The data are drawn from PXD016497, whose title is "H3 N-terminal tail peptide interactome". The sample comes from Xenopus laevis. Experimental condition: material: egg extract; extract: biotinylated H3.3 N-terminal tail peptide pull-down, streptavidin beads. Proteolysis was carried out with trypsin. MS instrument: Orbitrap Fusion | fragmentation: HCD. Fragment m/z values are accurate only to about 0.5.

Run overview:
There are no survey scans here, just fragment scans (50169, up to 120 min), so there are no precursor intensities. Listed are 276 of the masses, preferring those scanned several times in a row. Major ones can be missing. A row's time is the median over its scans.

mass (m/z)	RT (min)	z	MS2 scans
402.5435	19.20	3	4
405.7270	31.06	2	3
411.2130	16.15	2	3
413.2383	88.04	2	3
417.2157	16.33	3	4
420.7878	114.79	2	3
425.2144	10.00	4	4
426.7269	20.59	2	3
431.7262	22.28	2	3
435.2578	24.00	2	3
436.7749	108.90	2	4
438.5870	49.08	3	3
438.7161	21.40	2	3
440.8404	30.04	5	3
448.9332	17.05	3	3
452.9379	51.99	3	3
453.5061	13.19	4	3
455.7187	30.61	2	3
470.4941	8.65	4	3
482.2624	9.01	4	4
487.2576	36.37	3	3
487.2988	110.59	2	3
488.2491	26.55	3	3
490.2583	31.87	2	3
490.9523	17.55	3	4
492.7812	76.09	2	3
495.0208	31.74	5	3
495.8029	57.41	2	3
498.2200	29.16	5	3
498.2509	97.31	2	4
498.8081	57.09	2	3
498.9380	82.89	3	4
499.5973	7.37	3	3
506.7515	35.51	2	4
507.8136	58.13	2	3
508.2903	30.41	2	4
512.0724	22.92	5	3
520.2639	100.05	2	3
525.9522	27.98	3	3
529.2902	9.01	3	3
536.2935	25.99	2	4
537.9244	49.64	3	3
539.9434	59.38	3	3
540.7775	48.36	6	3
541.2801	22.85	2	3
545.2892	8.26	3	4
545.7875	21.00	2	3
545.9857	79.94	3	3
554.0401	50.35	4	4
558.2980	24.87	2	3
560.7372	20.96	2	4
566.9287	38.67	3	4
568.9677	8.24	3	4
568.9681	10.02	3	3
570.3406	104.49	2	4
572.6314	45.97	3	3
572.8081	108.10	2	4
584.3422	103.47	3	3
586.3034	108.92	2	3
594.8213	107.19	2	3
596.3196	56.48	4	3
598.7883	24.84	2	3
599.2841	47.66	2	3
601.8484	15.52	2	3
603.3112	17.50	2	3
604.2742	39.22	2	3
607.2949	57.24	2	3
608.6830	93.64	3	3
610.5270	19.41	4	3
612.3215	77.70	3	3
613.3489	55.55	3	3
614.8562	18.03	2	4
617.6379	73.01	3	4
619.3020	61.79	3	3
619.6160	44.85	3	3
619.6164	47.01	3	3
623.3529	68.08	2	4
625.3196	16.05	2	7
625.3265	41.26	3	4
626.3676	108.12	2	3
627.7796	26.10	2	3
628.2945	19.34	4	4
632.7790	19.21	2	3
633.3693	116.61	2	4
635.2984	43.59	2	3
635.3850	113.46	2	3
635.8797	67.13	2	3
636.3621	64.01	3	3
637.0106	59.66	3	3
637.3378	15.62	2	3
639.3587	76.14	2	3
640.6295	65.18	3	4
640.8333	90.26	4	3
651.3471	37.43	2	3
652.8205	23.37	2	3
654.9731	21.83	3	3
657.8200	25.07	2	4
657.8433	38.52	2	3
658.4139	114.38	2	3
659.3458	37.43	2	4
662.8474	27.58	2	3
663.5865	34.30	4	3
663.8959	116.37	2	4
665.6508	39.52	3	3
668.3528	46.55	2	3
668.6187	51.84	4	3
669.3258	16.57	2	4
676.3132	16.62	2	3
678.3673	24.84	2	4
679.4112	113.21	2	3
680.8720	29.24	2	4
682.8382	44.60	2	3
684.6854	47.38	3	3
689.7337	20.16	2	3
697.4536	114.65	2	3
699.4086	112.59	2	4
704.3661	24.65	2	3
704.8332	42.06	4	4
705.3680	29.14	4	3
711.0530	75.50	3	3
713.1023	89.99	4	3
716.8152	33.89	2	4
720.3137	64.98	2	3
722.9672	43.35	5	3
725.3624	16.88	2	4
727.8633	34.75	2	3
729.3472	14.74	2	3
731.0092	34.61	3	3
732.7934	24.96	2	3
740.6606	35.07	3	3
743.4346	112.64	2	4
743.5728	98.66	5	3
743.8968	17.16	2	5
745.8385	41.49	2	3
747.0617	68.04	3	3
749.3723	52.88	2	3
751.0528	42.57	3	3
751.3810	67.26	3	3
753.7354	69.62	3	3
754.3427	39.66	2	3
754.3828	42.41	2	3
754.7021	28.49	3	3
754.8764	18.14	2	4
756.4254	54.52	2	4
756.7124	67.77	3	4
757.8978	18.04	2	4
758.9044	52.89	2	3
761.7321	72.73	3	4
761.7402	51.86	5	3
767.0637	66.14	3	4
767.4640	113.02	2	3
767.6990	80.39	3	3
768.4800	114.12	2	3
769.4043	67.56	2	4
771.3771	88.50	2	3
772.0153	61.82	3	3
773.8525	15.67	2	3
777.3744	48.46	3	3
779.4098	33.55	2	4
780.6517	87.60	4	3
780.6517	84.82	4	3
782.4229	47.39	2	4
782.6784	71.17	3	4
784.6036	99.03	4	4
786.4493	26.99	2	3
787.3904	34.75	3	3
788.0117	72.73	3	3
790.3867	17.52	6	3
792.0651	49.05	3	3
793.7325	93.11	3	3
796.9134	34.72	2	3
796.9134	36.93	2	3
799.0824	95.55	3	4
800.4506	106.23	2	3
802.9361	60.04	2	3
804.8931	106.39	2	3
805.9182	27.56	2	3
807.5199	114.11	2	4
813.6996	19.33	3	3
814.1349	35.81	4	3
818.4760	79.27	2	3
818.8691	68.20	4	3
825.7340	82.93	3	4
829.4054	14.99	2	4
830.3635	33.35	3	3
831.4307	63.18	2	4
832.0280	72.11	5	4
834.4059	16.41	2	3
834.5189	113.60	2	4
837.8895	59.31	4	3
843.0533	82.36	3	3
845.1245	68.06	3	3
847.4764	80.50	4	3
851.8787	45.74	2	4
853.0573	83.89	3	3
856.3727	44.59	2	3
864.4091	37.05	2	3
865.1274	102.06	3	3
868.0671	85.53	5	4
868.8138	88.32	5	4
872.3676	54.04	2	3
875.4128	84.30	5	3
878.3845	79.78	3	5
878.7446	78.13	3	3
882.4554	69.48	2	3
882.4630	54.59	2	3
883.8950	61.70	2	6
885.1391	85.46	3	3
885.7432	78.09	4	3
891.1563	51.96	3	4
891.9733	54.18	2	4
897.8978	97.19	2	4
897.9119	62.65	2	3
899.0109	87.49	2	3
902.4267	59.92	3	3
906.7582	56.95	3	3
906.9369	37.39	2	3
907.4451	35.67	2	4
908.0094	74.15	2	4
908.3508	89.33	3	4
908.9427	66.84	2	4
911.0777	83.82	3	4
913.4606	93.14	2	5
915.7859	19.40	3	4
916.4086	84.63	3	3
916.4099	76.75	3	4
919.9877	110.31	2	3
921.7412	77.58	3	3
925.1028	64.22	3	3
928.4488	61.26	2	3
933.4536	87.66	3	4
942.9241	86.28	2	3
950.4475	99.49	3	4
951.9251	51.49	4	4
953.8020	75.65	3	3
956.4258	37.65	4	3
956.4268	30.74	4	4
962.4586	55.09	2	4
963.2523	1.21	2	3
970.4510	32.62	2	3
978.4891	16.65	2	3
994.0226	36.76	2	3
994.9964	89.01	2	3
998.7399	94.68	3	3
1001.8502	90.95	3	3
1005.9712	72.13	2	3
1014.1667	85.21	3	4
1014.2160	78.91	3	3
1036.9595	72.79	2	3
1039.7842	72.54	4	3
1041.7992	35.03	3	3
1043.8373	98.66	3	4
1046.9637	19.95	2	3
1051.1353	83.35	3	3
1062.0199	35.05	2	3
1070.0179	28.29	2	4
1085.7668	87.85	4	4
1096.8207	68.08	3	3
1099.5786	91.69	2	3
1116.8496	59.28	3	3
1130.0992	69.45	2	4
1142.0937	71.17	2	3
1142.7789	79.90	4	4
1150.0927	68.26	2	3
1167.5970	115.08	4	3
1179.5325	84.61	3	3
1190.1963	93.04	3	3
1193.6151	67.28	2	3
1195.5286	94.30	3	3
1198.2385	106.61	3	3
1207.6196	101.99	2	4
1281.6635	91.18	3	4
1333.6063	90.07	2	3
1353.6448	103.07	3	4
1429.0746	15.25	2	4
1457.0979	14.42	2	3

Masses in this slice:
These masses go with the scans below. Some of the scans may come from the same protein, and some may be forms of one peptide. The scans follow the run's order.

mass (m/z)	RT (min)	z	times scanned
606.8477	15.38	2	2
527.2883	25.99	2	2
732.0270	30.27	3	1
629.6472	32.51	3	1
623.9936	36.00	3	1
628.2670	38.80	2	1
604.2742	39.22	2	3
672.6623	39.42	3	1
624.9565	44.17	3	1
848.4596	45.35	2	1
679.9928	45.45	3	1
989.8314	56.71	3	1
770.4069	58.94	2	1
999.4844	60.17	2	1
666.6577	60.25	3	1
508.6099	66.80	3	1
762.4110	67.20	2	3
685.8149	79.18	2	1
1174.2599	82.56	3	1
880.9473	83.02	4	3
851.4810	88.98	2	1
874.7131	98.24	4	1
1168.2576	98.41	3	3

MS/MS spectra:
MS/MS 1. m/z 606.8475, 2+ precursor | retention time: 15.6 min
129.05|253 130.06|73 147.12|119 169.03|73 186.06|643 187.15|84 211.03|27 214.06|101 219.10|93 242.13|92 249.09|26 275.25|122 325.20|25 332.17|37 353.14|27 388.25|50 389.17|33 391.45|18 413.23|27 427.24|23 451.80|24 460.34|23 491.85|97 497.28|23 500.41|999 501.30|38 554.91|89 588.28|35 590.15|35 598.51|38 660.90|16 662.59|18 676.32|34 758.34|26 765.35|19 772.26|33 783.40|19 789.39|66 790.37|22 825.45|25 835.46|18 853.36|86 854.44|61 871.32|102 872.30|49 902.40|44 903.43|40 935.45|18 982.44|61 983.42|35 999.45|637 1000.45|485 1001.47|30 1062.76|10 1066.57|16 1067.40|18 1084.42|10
Assignments: 147.12 [y1], 275.25 [y3], 789.39 [y7], 902.40 [y8], 451.80 [y8(2+)], 999.45 [y9], 500.41 [y9(2+)], 214.06 [b2], 1066.57 [b10], 129.05 [y1-H2O], 982.44 [y9-NH3], 186.06 [a2], 790.37 [y7 13C], 983.42 [y9-NH3 13C], 1000.45 [y9 13C]
Peptide call: NVPIIRMNGAK
Assignment confidence: 99%

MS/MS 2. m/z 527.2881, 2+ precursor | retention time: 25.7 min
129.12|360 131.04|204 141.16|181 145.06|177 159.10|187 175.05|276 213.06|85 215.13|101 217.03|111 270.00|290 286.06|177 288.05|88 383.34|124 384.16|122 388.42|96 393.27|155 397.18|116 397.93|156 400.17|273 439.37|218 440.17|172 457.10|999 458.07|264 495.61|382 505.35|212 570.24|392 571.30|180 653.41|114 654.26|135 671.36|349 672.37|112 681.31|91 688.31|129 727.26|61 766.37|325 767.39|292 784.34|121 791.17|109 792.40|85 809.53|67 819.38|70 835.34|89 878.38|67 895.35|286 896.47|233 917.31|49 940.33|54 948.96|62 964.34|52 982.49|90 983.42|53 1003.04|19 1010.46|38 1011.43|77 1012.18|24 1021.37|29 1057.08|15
Assignments: 175.05 [y1], 400.17 [y3], 457.10 [y4], 570.24 [y5], 671.36 [y6], 784.34 [y7], 895.35 [y8], 982.49 [y9], 159.10 [b2], 270.00 [b3], 654.26 [b7], 766.37 [y7-H2O], 878.38 [y8-NH3], 964.34 [y9-H2O], 131.04 [a2], 286.06 [y2-NH3 or y5(2+)], 458.07 [y4 13C], 571.30 [y5 13C], 672.37 [y6 13C], 983.42 [y9 13C]
Peptide call: ASE(-18.01)LTLGPQR
Assignment confidence: 50%
Competing matches: ASELT(-18.01)LGPQR - 25%; other - 25%
Localization is not certain.

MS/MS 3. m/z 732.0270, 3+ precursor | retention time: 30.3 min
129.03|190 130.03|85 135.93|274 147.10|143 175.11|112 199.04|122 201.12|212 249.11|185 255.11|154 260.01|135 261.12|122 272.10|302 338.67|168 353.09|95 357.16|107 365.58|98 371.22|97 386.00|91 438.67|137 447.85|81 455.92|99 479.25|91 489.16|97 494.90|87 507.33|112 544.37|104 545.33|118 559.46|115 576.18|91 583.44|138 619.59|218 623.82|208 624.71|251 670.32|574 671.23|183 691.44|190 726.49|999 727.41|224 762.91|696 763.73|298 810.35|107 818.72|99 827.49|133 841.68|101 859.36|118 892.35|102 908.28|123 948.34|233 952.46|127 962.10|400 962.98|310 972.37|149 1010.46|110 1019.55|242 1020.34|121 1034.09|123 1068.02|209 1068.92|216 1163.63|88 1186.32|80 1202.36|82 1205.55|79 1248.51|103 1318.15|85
Assignments: 175.11 [y1], 386.00 [y3], 670.32 [y6], 948.34 [y8], 1205.55 [y10], 1019.55 [y17(2+)], 338.67 [b5(2+)], 438.67 [b7(2+)], 559.46 [b9(2+)], 623.82 [b10(2+)], 762.91 [b12(2+)], 859.36 [b7-NH3], 972.37 [b8-NH3], 129.03 [a1], 255.11 [y2-NH3 or b2-NH3], 272.10 [y2 or b2], 962.10 [y16(2+) or b16(2+)], 1010.46 [b17(2+) or y17-H2O(2+)], 135.93 [imm. Y], 671.23 [y6 13C]
Peptide call: RDFTRAELQEYDGVQNPR
Assignment confidence: 99%

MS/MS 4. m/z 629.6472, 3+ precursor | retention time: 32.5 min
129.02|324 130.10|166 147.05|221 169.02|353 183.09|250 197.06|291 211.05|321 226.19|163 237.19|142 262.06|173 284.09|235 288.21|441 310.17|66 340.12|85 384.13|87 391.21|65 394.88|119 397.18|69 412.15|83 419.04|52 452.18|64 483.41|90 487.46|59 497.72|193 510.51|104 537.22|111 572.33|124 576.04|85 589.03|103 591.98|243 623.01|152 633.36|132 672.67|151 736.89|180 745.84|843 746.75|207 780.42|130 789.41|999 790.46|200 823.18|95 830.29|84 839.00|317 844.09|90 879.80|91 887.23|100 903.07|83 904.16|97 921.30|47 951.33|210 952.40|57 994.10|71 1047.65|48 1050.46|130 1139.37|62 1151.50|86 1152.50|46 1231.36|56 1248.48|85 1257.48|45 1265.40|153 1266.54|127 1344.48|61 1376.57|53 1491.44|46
Assignments: 147.05 [y1], 262.06 [y2], 391.21 [y3], 951.33 [y8], 1050.46 [y9], 1151.50 [y10], 576.04 [y10(2+)], 1265.40 [y11], 633.36 [y11(2+)], 745.84 [y13(2+)], 497.72 [y13(3+)], 789.41 [y14(2+)], 839.00 [y15(2+)], 887.23 [y16(2+)], 211.05 [b2], 310.17 [b3], 397.18 [b4], 419.04 [b8(2+)], 129.02 [y1-H2O], 1248.48 [y11-NH3], 1376.57 [y12-NH3], 736.89 [y13-H2O(2+)], 780.42 [y14-H2O(2+)], 183.09 [a2], 591.98 [y16(3+) or y5-NH3], 830.29 [y15-NH3(2+) or y15-H2O(2+)], 952.40 [y8 13C], 1152.50 [y10 13C], 1266.54 [y11 13C]
Peptide call: LPVSPQNTVSVRCDEDK
Assignment confidence: 99%

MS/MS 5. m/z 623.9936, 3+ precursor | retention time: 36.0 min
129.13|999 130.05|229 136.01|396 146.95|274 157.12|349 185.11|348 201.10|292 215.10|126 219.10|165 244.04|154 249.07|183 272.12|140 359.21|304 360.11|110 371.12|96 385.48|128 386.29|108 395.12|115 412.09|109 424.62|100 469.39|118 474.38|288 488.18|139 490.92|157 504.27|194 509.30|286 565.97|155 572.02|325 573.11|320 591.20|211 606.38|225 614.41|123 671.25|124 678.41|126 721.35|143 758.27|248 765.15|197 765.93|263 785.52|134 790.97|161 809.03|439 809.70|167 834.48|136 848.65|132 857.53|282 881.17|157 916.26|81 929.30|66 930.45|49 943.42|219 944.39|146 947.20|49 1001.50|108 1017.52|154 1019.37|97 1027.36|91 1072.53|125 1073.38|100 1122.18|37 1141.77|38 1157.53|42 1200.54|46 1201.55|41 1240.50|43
Assignments: 359.21 [y3], 474.38 [y4], 758.27 [y7], 943.42 [y9], 1072.53 [y10], 1200.54 [y11], 809.03 [y15(2+)], 857.53 [y16(2+)], 572.02 [y16(3+)], 157.12 [b2], 490.92 [b10-H2O(2+)], 129.13 [a2], 848.65 [b17(2+) or y16-H2O(2+)], 944.39 [y9 13C], 1073.38 [y10 13C], 1201.55 [y11 13C]
Peptide call: GVPSSLEKEANGQVDLAR
Assignment confidence: 99%

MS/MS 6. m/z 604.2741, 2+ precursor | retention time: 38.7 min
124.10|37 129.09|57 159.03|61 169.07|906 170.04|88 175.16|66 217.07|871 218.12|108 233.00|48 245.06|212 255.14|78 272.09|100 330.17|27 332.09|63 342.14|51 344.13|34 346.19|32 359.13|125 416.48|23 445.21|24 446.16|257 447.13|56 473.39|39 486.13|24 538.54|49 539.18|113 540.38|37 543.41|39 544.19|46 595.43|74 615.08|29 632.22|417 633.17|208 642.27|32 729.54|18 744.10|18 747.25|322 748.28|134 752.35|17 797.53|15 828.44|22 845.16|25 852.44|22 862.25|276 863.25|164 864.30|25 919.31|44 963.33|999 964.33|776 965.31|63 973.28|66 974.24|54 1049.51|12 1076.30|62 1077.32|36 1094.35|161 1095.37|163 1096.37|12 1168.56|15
Assignments: 175.16 [y1], 272.09 [y2], 359.13 [y3], 446.16 [y4], 632.22 [y5], 747.25 [y6], 862.25 [y7], 963.33 [y8], 1094.35 [y9], 245.06 [b2], 346.19 [b3], 255.14 [y2-NH3], 342.14 [y3-NH3], 1076.30 [y9-H2O], 919.31 [b8-NH3], 217.07 [a2], 539.18 [y9-H2O(2+) or y9-NH3(2+)], 159.03 [imm. W], 447.13 [y4 13C], 633.17 [y5 13C], 748.28 [y6 13C], 863.25 [y7 13C], 964.33 [y8 13C]
Peptide call: LMTDDWSSPR
Assignment confidence: 99%

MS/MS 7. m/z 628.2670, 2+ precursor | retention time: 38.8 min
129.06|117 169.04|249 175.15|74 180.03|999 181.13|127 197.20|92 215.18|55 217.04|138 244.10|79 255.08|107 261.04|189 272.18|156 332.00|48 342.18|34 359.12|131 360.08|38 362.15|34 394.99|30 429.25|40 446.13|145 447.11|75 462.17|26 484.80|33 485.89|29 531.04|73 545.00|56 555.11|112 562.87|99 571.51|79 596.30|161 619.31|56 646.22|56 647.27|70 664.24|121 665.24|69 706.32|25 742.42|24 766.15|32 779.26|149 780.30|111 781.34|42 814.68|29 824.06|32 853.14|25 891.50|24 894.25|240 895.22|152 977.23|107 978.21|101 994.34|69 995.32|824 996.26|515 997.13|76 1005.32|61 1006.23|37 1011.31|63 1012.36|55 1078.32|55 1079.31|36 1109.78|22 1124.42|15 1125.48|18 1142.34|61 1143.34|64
Relative to scan 6, this peptide measures about 47.99 Da heavier. Recurring here: that scan's y1, y2, y3 and y4. Shifted by that mass: that scan's y9 to 1142.34.
Assignments: 175.15 [y1], 272.18 [y2], 359.12 [y3], 446.13 [y4], 664.24 [y5], 779.26 [y6], 894.25 [y7], 995.32 [y8], 1142.34 [y9], 261.04 [b2], 362.15 [b3], 255.08 [y2-NH3], 342.18 [y3-NH3], 646.22 [y5-H2O], 647.27 [y5-NH3], 977.23 [y8-H2O], 1124.42 [y9-H2O], 1125.48 [y9-NH3], 562.87 [y9-H2O(2+)], 619.31 [p-H2O(2+)], 360.08 [y3 13C], 665.24 [y5 13C], 895.22 [y7 13C], 996.26 [y8 13C]
Peptide call: LM(+15.99)TDDW(+31.99)SSPR
Assignment confidence: 90%

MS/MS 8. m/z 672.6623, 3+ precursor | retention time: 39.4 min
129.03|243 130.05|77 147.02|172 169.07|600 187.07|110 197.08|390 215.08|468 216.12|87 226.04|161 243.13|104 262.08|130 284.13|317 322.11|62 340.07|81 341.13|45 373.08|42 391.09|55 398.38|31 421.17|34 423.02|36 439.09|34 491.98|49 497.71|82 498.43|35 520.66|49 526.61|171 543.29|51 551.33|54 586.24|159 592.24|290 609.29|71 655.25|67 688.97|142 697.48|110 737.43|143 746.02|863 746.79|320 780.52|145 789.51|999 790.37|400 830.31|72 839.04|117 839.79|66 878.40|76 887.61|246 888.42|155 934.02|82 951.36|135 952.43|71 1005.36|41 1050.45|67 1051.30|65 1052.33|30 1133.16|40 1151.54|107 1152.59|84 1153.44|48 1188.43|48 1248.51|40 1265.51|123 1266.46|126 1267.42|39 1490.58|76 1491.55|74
Compared with scan 4, this peptide measures about 129.05 Da heavier. The peaks in common include scan 4's y9, y10, y11, y13(2+), y13(3+), y14(2+), y15(2+) and y16(2+). Shifted by that mass, divided by the ion's charge: that scan's b2 to 340.07 (b3 here), b3 to 439.09 (b4 here), y11(2+) to 697.48 (y12(2+) here).
Assignments: 147.02 [y1], 262.08 [y2], 391.09 [y3], 609.29 [y5], 951.36 [y8], 1050.45 [y9], 1151.54 [y10], 1265.51 [y11], 697.48 [y12(2+)], 1490.58 [y13], 746.02 [y13(2+)], 497.71 [y13(3+)], 789.51 [y14(2+)], 526.61 [y14(3+)], 839.04 [y15(2+)], 887.61 [y16(2+)], 243.13 [b2], 340.07 [b3], 439.09 [b4], 129.03 [y1-H2O], 373.08 [y3-H2O], 1248.51 [y11-NH3], 780.52 [y14-H2O(2+)], 226.04 [b2-NH3], 322.11 [b3-H2O], 421.17 [b4-H2O], 215.08 [a2], 586.24 [y16-H2O(3+) or y16-NH3(3+)], 592.24 [y16(3+) or y5-NH3], 952.43 [y8 13C], 1491.55 [y13 13C]
Peptide call: Q(+0.98)LPVSPQNTVSVRCDEDK
Assignment confidence: 95%

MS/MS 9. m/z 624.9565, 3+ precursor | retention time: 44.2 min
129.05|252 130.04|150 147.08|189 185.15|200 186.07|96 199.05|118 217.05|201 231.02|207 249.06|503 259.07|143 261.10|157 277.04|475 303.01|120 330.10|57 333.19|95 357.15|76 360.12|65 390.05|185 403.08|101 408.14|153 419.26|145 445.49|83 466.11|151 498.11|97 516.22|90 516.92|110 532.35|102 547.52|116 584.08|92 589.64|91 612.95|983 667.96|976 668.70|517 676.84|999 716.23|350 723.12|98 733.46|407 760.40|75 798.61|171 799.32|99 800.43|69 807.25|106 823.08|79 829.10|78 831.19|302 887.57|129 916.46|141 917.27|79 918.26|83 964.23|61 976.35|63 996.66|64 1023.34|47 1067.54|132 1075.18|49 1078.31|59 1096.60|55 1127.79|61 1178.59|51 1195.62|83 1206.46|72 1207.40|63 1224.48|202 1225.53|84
Assignments: 147.08 [y1], 261.10 [y3], 419.26 [y5], 498.11 [y10(2+)], 584.08 [y12(2+)], 1224.48 [y13], 612.95 [y13(2+)], 676.84 [y14(2+)], 733.46 [y15(2+)], 799.32 [y16(2+)], 277.04 [b2], 408.14 [b3], 807.25 [b15(2+)], 129.05 [y1-H2O], 516.22 [y6-H2O], 1206.46 [y13-H2O], 667.96 [y14-H2O(2+)], 259.07 [b2-H2O], 249.06 [a2], 390.05 [b3-H2O or y12(3+)], 1207.40 [y13-H2O 13C], 1225.53 [y13 13C]
Peptide call: EFMIQGGDFTRGDGTGGK
Assignment confidence: 99%

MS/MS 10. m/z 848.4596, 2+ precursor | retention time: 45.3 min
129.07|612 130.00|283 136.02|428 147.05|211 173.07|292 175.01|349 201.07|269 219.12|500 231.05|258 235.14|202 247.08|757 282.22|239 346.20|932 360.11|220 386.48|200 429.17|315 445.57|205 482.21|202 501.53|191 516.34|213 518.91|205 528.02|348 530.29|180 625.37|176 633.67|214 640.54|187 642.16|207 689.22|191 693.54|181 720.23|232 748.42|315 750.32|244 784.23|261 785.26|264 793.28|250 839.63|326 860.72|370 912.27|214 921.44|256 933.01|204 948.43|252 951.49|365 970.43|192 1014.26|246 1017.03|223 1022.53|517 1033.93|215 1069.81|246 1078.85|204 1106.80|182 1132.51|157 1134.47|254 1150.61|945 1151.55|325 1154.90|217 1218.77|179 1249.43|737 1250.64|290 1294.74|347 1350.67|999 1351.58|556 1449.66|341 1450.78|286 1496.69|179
Assignments: 175.01 [y1], 360.11 [y3], 530.29 [y5], 693.54 [y6], 921.44 [y8], 1022.53 [y9], 1150.61 [y10], 1249.43 [y11], 625.37 [y11(2+)], 1350.67 [y12], 1449.66 [y13], 247.08 [b2], 346.20 [b3], 1132.51 [y10-H2O], 429.17 [b4-H2O], 219.12 [a2], 839.63 [p-H2O(2+)], 136.02 [imm. Y], 1151.55 [y10 13C], 1351.58 [y12 13C], 1450.78 [y13 13C]
Peptide call: M(+15.99)VVTVQTDLYGIGKR
Assignment confidence: 99%

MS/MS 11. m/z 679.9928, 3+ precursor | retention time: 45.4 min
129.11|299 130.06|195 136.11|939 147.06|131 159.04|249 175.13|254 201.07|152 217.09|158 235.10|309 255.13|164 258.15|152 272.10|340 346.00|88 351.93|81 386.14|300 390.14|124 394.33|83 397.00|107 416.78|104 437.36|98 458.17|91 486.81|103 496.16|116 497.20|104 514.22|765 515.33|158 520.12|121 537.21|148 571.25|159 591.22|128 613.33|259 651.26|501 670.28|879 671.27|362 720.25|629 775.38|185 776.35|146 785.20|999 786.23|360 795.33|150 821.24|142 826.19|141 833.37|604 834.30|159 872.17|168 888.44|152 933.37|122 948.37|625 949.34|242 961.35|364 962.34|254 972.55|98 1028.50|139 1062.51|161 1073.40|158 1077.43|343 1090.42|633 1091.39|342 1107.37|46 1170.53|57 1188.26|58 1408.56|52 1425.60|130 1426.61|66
Against scan 3, the neutral mass is about 156.10 Da lighter. Recurring here: that scan's y1, y3, y6 and y8.
Assignments: 175.13 [y1], 272.10 [y2], 386.14 [y3], 514.22 [y4], 613.33 [y5], 670.28 [y6], 785.20 [y7], 948.37 [y8], 1077.43 [y9], 888.44 [y15(2+)], 520.12 [b4], 591.22 [b5], 720.25 [b6], 833.37 [b7], 961.35 [b8], 1090.42 [b9], 1425.60 [b12], 255.13 [y2-NH3], 496.16 [y4-H2O], 346.00 [b3-H2O], 1073.40 [b9-NH3], 1408.56 [b12-NH3], 235.10 [a2], 537.21 [b9-NH3(2+) or b9-H2O(2+)], 136.11 [imm. Y], 515.33 [y4 13C], 671.27 [y6 13C], 786.23 [y7 13C], 834.30 [b7 13C], 949.34 [y8 13C], 962.34 [b8 13C], 1091.39 [b9 13C], 1426.61 [b12 13C]
Peptide call: DFTRAELQEYDGVQNPR
Assignment confidence: 99%

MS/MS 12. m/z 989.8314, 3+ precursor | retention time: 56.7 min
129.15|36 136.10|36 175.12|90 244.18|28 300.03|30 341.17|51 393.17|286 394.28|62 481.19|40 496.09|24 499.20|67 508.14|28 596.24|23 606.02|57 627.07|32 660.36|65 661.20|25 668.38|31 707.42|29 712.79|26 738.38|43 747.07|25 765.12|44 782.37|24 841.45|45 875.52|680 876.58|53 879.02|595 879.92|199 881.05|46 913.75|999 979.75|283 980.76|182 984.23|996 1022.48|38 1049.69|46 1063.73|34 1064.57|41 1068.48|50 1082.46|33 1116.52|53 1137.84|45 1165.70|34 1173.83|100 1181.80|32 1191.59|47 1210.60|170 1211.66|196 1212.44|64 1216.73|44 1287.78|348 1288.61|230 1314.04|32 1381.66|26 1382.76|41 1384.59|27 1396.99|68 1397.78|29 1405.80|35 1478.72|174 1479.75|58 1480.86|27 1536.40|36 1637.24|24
Assignments: 175.12 [y1], 393.17 [y3], 508.14 [y4], 841.45 [y7], 1082.46 [y9], 1210.60 [y10], 606.02 [y10(2+)], 1181.80 [y20(2+)], 875.52 [y23(3+)], 913.75 [y24(3+)], 660.36 [b12(2+)], 879.02 [b16(2+)], 1287.78 [b23(2+)], 1396.99 [b25(2+)], 1064.57 [y9-H2O], 394.28 [y3 13C]
Peptide call: LDDSSSAFRSPRPQPDKLQFSVDAFR as its M+1 isotope
Assignment confidence: 90%

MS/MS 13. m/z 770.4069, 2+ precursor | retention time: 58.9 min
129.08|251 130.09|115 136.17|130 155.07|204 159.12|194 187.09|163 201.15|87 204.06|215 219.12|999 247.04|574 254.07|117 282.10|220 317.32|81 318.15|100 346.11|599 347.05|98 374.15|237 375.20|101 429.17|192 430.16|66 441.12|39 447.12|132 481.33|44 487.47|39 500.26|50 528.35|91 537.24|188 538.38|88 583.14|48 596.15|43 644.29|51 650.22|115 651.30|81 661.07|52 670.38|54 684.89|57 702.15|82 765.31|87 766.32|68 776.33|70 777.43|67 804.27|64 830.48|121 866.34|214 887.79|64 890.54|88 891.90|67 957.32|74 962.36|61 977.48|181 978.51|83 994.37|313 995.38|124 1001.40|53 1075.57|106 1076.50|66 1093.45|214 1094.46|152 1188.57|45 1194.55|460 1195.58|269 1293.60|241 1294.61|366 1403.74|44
Compared with scan 10, this peptide measures about 156.11 Da lighter. Recurring here: that scan's b2 and b3. Moved by the same mass: that scan's y3 to 204.06 (y2 here), y5 to 374.15 (y4 here), y6 to 537.24 (y5 here), y8 to 765.31 (y7 here), y9 to 866.34 (y8 here).
Assignments: 204.06 [y2], 374.15 [y4], 537.24 [y5], 650.22 [y6], 765.31 [y7], 866.34 [y8], 994.37 [y9], 1093.45 [y10], 1194.55 [y11], 1293.60 [y12], 247.04 [b2], 346.11 [b3], 447.12 [b4], 129.08 [y1-H2O], 187.09 [y2-NH3], 977.48 [y9-NH3], 1075.57 [y10-H2O], 429.17 [b4-H2O], 528.35 [b5-H2O], 219.12 [a2], 318.15 [a3], 136.17 [imm. Y], 538.38 [y5 13C], 978.51 [y9-NH3 13C], 995.38 [y9 13C], 1094.46 [y10 13C], 1195.58 [y11 13C]
Peptide call: M(+15.99)VVTVQTDLYGIGK
Assignment confidence: 99%

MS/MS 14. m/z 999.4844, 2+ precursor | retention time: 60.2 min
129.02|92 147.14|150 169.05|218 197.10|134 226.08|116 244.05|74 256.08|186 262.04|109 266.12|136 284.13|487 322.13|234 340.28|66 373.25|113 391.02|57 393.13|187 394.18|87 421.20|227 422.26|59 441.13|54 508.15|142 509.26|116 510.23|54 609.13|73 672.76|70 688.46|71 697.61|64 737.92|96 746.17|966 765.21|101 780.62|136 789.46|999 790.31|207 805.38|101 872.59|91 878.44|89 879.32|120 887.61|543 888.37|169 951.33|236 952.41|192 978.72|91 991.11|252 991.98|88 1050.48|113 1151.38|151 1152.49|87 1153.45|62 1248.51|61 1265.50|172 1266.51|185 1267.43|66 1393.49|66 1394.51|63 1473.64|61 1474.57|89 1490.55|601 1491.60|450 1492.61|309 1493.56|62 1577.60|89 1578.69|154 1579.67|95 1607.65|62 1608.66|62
Relative to scan 8, this peptide measures about 18.01 Da lighter. The peaks in common include scan 8's y8, y9, y10, y11, y13, y13(2+), y14(2+) and y16(2+). Moved by the same mass: that scan's b3 to 322.13, b4 to 421.20.
Assignments: 147.14 [y1], 262.04 [y2], 391.02 [y3], 609.13 [y5], 765.21 [y6], 951.33 [y8], 1050.48 [y9], 1151.38 [y10], 1265.50 [y11], 1393.49 [y12], 1490.55 [y13], 746.17 [y13(2+)], 1577.60 [y14], 789.46 [y14(2+)], 887.61 [y16(2+)], 322.13 [b3], 421.20 [b4], 508.15 [b5], 1607.65 [b15], 129.02 [y1-H2O], 244.05 [y2-H2O], 1248.51 [y11-NH3], 688.46 [y12-H2O(2+)], 1473.64 [y13-NH3], 878.44 [y16-H2O(2+)], 197.10 [a2], 393.13 [a4], 422.26 [b4 13C], 1152.49 [y10 13C], 1394.51 [y12 13C], 1491.60 [y13 13C], 1608.66 [b15 13C]
Peptide call: (-17.03)-QLPVSPQNTVSVRCDEDK
Assignment confidence: 99%

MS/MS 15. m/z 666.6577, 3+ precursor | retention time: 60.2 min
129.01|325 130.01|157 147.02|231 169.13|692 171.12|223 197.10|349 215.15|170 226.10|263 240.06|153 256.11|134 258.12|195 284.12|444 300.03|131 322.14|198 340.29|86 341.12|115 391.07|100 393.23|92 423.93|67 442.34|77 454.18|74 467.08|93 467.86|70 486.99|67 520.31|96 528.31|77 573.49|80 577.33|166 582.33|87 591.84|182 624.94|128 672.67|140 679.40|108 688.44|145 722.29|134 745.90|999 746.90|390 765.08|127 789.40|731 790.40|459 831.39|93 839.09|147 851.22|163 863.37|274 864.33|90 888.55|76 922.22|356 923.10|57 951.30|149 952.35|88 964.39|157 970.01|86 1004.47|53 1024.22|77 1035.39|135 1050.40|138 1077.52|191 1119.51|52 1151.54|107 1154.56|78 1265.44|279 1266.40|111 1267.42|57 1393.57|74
Same neutral mass as scan 14, in a different charge state and at about the same time. The peaks in common include scan 14's y6, y8, y9, y10, y11, y12, y13(2+) and y14(2+).
Assignments: 147.02 [y1], 391.07 [y3], 765.08 [y6], 951.30 [y8], 1050.40 [y9], 1151.54 [y10], 1265.44 [y11], 1393.57 [y12], 745.90 [y13(2+)], 789.40 [y14(2+)], 839.09 [y15(2+)], 322.14 [b3], 129.01 [y1-H2O], 688.44 [y12-H2O(2+)], 197.10 [a2], 393.23 [a4], 577.33 [a6], 952.35 [y8 13C], 1266.40 [y11 13C]
Peptide call: (-17.03)-QLPVSPQNTVSVRCDEDK
Assignment confidence: 99%

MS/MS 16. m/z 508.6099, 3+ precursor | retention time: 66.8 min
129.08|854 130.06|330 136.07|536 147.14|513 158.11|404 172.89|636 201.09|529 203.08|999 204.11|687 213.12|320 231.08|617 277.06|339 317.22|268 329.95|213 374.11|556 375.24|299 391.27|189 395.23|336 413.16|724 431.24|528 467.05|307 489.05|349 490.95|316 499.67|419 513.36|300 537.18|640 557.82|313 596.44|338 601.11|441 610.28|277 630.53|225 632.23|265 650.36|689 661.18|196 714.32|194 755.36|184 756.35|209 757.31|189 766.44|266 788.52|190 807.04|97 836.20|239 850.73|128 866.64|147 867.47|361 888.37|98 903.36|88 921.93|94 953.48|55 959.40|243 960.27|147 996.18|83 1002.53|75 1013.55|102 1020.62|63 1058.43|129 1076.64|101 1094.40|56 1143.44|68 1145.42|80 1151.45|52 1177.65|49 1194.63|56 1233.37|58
Against scan 13, this peptide measures about 15.99 Da lighter. The peaks in common include scan 13's y2, y4, y5, y6 and y11. Shifted by that mass: scan 13's b2 to 231.08, b4 to 431.24.
Assignments: 147.14 [y1], 204.11 [y2], 317.22 [y3], 374.11 [y4], 537.18 [y5], 650.36 [y6], 1194.63 [y11], 231.08 [b2], 431.24 [b4], 661.18 [b12(2+)], 129.08 [y1-H2O], 1177.65 [y11-NH3], 213.12 [b2-H2O], 413.16 [b4-H2O], 203.08 [a2], 136.07 [imm. Y]
Peptide call: MVVTVQTDLYGIGK
Assignment confidence: 99%

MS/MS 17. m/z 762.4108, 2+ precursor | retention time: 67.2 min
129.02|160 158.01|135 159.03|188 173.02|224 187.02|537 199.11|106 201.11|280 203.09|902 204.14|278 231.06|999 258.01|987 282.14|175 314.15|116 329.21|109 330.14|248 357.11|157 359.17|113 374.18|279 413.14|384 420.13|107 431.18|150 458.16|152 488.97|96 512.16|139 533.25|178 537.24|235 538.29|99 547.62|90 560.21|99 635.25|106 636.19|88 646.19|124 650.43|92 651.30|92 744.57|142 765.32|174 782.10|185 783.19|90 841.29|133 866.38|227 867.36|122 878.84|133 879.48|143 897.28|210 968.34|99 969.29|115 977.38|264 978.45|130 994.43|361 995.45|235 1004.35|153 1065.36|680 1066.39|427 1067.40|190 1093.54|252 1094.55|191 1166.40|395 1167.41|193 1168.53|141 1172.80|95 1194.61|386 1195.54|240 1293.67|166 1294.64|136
Same neutral mass as scan 16, in a different charge state and at about the same time. Shared peaks include that scan's b2, b4, y4, y5, y6 and y11.
Assignments: 374.18 [y4], 537.24 [y5], 650.43 [y6], 765.32 [y7], 866.38 [y8], 994.43 [y9], 1093.54 [y10], 1194.61 [y11], 1293.67 [y12], 231.06 [b2], 330.14 [b3], 431.18 [b4], 129.02 [y1-H2O], 187.02 [y2-NH3], 413.14 [b4-H2O], 512.16 [b5-H2O], 203.09 [a2], 538.29 [y5 13C], 867.36 [y8 13C], 995.45 [y9 13C], 1094.55 [y10 13C], 1195.54 [y11 13C], 1294.64 [y12 13C]
Peptide call: MVVTVQTDLYGIGK
Assignment confidence: 99%

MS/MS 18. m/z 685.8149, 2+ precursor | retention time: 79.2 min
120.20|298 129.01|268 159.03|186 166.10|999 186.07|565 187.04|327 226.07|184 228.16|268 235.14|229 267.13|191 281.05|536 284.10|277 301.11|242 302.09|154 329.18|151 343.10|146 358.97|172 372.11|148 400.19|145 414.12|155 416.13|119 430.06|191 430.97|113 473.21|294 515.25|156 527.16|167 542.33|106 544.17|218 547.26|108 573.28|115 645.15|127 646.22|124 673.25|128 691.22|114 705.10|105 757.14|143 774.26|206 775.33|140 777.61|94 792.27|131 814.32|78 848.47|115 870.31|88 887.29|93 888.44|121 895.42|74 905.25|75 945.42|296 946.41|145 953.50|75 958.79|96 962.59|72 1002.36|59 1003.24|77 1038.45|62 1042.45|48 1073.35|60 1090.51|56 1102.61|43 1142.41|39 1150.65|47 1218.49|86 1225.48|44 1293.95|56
Assignments: 166.10 [y1], 281.05 [y2], 416.13 [b4], 544.17 [b5], 691.22 [b6], 792.27 [b7], 905.25 [b8], 1090.51 [b10], 284.10 [b3-H2O], 527.16 [b5-NH3], 673.25 [b6-H2O], 774.26 [b7-H2O], 887.29 [b8-H2O], 888.44 [b8-NH3], 1002.36 [b9-NH3], 1073.35 [b10-NH3], 120.20 [imm. F]
Peptide call: ATENQFTLNADF
Assignment confidence: 99%

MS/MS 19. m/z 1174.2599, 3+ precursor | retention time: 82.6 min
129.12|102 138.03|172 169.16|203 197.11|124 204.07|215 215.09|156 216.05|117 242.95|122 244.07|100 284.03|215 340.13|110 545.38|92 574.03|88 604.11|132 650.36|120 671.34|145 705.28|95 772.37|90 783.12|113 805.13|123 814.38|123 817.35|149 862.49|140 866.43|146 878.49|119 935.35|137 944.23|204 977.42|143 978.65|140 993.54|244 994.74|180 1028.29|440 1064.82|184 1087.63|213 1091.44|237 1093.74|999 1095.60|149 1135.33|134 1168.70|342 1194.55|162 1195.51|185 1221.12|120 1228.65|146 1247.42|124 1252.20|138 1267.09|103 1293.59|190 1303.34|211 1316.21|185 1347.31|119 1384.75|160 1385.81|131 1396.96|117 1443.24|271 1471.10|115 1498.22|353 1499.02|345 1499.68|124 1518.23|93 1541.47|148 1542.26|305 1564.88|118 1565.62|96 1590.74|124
Relative to scan 8, the neutral mass is about 1504.79 Da heavier. The peaks in common include that scan's b2 and b3. Shifted by that mass, divided by the ion's charge: that scan's y13(2+) to 1498.22 (y27(2+) here), y14(2+) to 1542.26 (y28(2+) here), y14(3+) to 1028.29 (y28(3+) here).
Assignments: 204.07 [y2], 650.36 [y6], 866.43 [y8], 1194.55 [y11], 1293.59 [y12], 671.34 [y18(3+)], 1228.65 [y22(2+)], 1498.22 [y27(2+)], 1542.26 [y28(2+)], 1028.29 [y28(3+)], 242.95 [b2], 340.13 [b3], 935.35 [b17(2+)], 1064.82 [b19(2+)], 129.12 [y1-H2O], 977.42 [y9-NH3], 215.09 [a2], 1093.74 [y10 or y30(3+)]
Peptide call: Q(+0.98)LPVSPQNTVSVRCDEDKMVVTVQTDLYGIGK
Assignment confidence: 98%

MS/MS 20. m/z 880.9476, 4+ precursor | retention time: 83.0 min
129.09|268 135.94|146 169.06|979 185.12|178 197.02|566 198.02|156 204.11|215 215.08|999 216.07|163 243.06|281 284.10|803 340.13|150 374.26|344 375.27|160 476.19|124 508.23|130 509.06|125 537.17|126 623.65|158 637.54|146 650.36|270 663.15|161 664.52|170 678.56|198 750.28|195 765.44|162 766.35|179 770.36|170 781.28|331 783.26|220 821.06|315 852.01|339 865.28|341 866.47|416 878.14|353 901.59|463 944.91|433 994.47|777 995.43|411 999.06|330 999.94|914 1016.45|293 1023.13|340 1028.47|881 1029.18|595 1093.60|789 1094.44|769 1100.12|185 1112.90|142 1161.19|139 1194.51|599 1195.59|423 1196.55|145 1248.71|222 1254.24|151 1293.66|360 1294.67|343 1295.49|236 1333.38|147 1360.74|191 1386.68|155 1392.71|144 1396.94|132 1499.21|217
The same neutral mass as scan 19, in a different charge state and at about the same time. The peaks in common include scan 19's b2, b3, y2, y6, y8, y11, y12 and y28(3+).
Assignments: 204.11 [y2], 374.26 [y4], 537.17 [y5], 650.36 [y6], 765.44 [y7], 866.47 [y8], 994.47 [y9], 1093.60 [y10], 1194.51 [y11], 1293.66 [y12], 1392.71 [y13], 1028.47 [y28(3+)], 243.06 [b2], 340.13 [b3], 865.28 [b8], 878.14 [b16(2+)], 999.94 [b18(2+)], 129.09 [y1-H2O], 508.23 [b5-H2O], 215.08 [a2], 135.94 [imm. Y], 995.43 [y9 13C], 1195.59 [y11 13C], 1294.67 [y12 13C]
Peptide call: Q(+0.98)LPVSPQNTVSVRCDEDKMVVTVQTDLYGIGK
Assignment confidence: 95%

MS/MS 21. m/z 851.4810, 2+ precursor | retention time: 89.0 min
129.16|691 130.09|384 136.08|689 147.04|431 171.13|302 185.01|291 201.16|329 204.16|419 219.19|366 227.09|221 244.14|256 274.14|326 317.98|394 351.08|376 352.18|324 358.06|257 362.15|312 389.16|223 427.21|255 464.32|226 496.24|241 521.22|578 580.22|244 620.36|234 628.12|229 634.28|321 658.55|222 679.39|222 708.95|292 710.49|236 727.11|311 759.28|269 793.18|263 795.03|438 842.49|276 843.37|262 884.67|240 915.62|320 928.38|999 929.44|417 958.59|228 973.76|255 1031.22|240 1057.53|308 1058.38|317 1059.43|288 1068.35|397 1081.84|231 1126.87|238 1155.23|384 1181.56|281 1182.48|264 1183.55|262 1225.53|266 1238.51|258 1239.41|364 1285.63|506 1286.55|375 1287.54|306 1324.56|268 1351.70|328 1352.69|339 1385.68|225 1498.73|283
Assignments: 147.04 [y1], 204.16 [y2], 351.08 [y3], 464.32 [y4], 521.22 [y5], 634.28 [y6], 708.95 [y13(2+)], 795.03 [y15(2+)], 171.13 [b2], 1068.35 [b10], 1181.56 [b11], 1238.51 [b12], 1351.70 [b13], 1498.73 [b14], 842.49 [p-H2O(2+)], 1182.48 [b11 13C], 1352.69 [b13 13C]
Peptide call: IGDEEVGRIVIGLFGK
Assignment confidence: 99%

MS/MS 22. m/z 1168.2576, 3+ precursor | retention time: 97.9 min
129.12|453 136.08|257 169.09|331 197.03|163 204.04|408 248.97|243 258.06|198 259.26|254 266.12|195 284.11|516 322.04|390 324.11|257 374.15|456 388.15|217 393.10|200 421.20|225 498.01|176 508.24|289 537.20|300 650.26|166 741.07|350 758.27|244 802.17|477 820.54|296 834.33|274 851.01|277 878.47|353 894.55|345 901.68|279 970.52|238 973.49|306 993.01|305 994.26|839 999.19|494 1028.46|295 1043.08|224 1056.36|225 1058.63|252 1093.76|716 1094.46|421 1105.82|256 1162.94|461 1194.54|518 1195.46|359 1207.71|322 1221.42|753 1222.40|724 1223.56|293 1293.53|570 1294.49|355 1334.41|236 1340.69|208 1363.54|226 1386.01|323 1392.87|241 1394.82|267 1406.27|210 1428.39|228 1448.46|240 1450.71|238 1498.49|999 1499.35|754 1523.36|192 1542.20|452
Against scan 14, the neutral mass is about 1504.80 Da heavier. The peaks in common include that scan's b3, b4 and b5. Shifted by that mass, divided by the ion's charge: scan 14's y13(2+) to 1498.49 (y27(2+) here), y14(2+) to 1542.20 (y28(2+) here).
Assignments: 204.04 [y2], 374.15 [y4], 537.20 [y5], 650.26 [y6], 994.26 [y9], 498.01 [y9(2+)], 1194.54 [y11], 1293.53 [y12], 1392.87 [y13], 1386.01 [y25(2+)], 1498.49 [y27(2+)], 999.19 [y27(3+)], 1542.20 [y28(2+)], 1028.46 [y28(3+)], 322.04 [b3], 421.20 [b4], 508.24 [b5], 1056.36 [b19(2+)], 1105.82 [b20(2+)], 129.12 [y1-H2O], 197.03 [a2], 1093.76 [y30(3+) or y10], 136.08 [imm. Y], 1195.46 [y11 13C], 1294.49 [y12 13C]
Peptide call: (-17.03)-QLPVSPQNTVSVRCDEDKMVVTVQTDLYGIGK
Assignment confidence: 90%

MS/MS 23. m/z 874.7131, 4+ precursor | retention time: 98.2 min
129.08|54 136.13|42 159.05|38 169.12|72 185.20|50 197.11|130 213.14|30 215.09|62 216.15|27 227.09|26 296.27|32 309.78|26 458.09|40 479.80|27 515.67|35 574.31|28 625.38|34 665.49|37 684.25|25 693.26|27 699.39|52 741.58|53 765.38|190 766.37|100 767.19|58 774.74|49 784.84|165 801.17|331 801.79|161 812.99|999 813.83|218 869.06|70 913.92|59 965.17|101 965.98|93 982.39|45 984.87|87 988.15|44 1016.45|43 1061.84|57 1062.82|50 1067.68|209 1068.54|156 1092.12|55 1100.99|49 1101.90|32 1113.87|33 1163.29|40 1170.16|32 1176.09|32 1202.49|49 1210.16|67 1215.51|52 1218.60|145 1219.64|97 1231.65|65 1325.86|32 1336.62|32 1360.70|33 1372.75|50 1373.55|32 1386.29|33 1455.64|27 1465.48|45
Assignments: no assignments
Peptide call: no reliable match

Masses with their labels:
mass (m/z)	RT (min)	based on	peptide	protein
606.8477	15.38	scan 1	NVPIIRMNGAK	zp3.S
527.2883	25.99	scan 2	ASE(-18.01)LTLGPQR (uncertain)	zp3.S, if the peptide is right
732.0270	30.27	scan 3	RDFTRAELQEYDGVQNPR	pgrmc1.L
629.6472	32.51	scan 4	LPVSPQNTVSVRCDEDK	zp3.S
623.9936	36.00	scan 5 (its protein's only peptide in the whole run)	GVPSSLEKEANGQVDLAR	ddah2.L (rests on one peptide)
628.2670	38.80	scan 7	LM(+15.99)TDDW(+31.99)SSPR	zp3.S
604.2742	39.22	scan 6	LMTDDWSSPR	zp3.S
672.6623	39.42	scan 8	Q(+0.98)LPVSPQNTVSVRCDEDK	zp3.S
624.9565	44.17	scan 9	EFMIQGGDFTRGDGTGGK	a variant or close relative of ppib.S
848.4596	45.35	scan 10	M(+15.99)VVTVQTDLYGIGKR	a variant or close relative of zp3.S
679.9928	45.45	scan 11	DFTRAELQEYDGVQNPR	pgrmc1.L
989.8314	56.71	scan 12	LDDSSSAFRSPRPQPDKLQFSVDAFR as its M+1 isotope	zp3.S
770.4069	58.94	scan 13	M(+15.99)VVTVQTDLYGIGK	zp3.S
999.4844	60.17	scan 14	(-17.03)-QLPVSPQNTVSVRCDEDK	zp3.S
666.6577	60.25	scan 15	(-17.03)-QLPVSPQNTVSVRCDEDK	zp3.S
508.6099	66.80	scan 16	MVVTVQTDLYGIGK	zp3.S
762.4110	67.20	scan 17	MVVTVQTDLYGIGK	zp3.S
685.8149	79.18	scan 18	ATENQFTLNADF	rrm2.L
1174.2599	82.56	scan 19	Q(+0.98)LPVSPQNTVSVRCDEDKMVVTVQTDLYGIGK	zp3.S
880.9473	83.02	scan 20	Q(+0.98)LPVSPQNTVSVRCDEDKMVVTVQTDLYGIGK	zp3.S
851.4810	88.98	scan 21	IGDEEVGRIVIGLFGK	a variant or close relative of ppib.S
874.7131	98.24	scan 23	unlabelled	-
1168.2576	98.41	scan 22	(-17.03)-QLPVSPQNTVSVRCDEDKMVVTVQTDLYGIGK	zp3.S

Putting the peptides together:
- Scans 1, 4, 6, 7, 8, 10, 12, 13, 14, 15, 16, 17, 19, 20 and 22: 8 peptides of Zona pellucida sperm-binding protein 3 (zp3.S, Q91728) or of its close relatives. Scan 2 may belong here too.
- Scans 3 and 11: 2 peptides of Membrane-associated progesterone receptor component 1 (pgrmc1.L, Q6GQL5). These scans cover residues 52-69 of its 177 residues.
- Scans 9 and 21: 2 peptides of Peptidyl-prolyl cis-trans isomerase (ppib.S, Q5XGR3) or of its close relatives.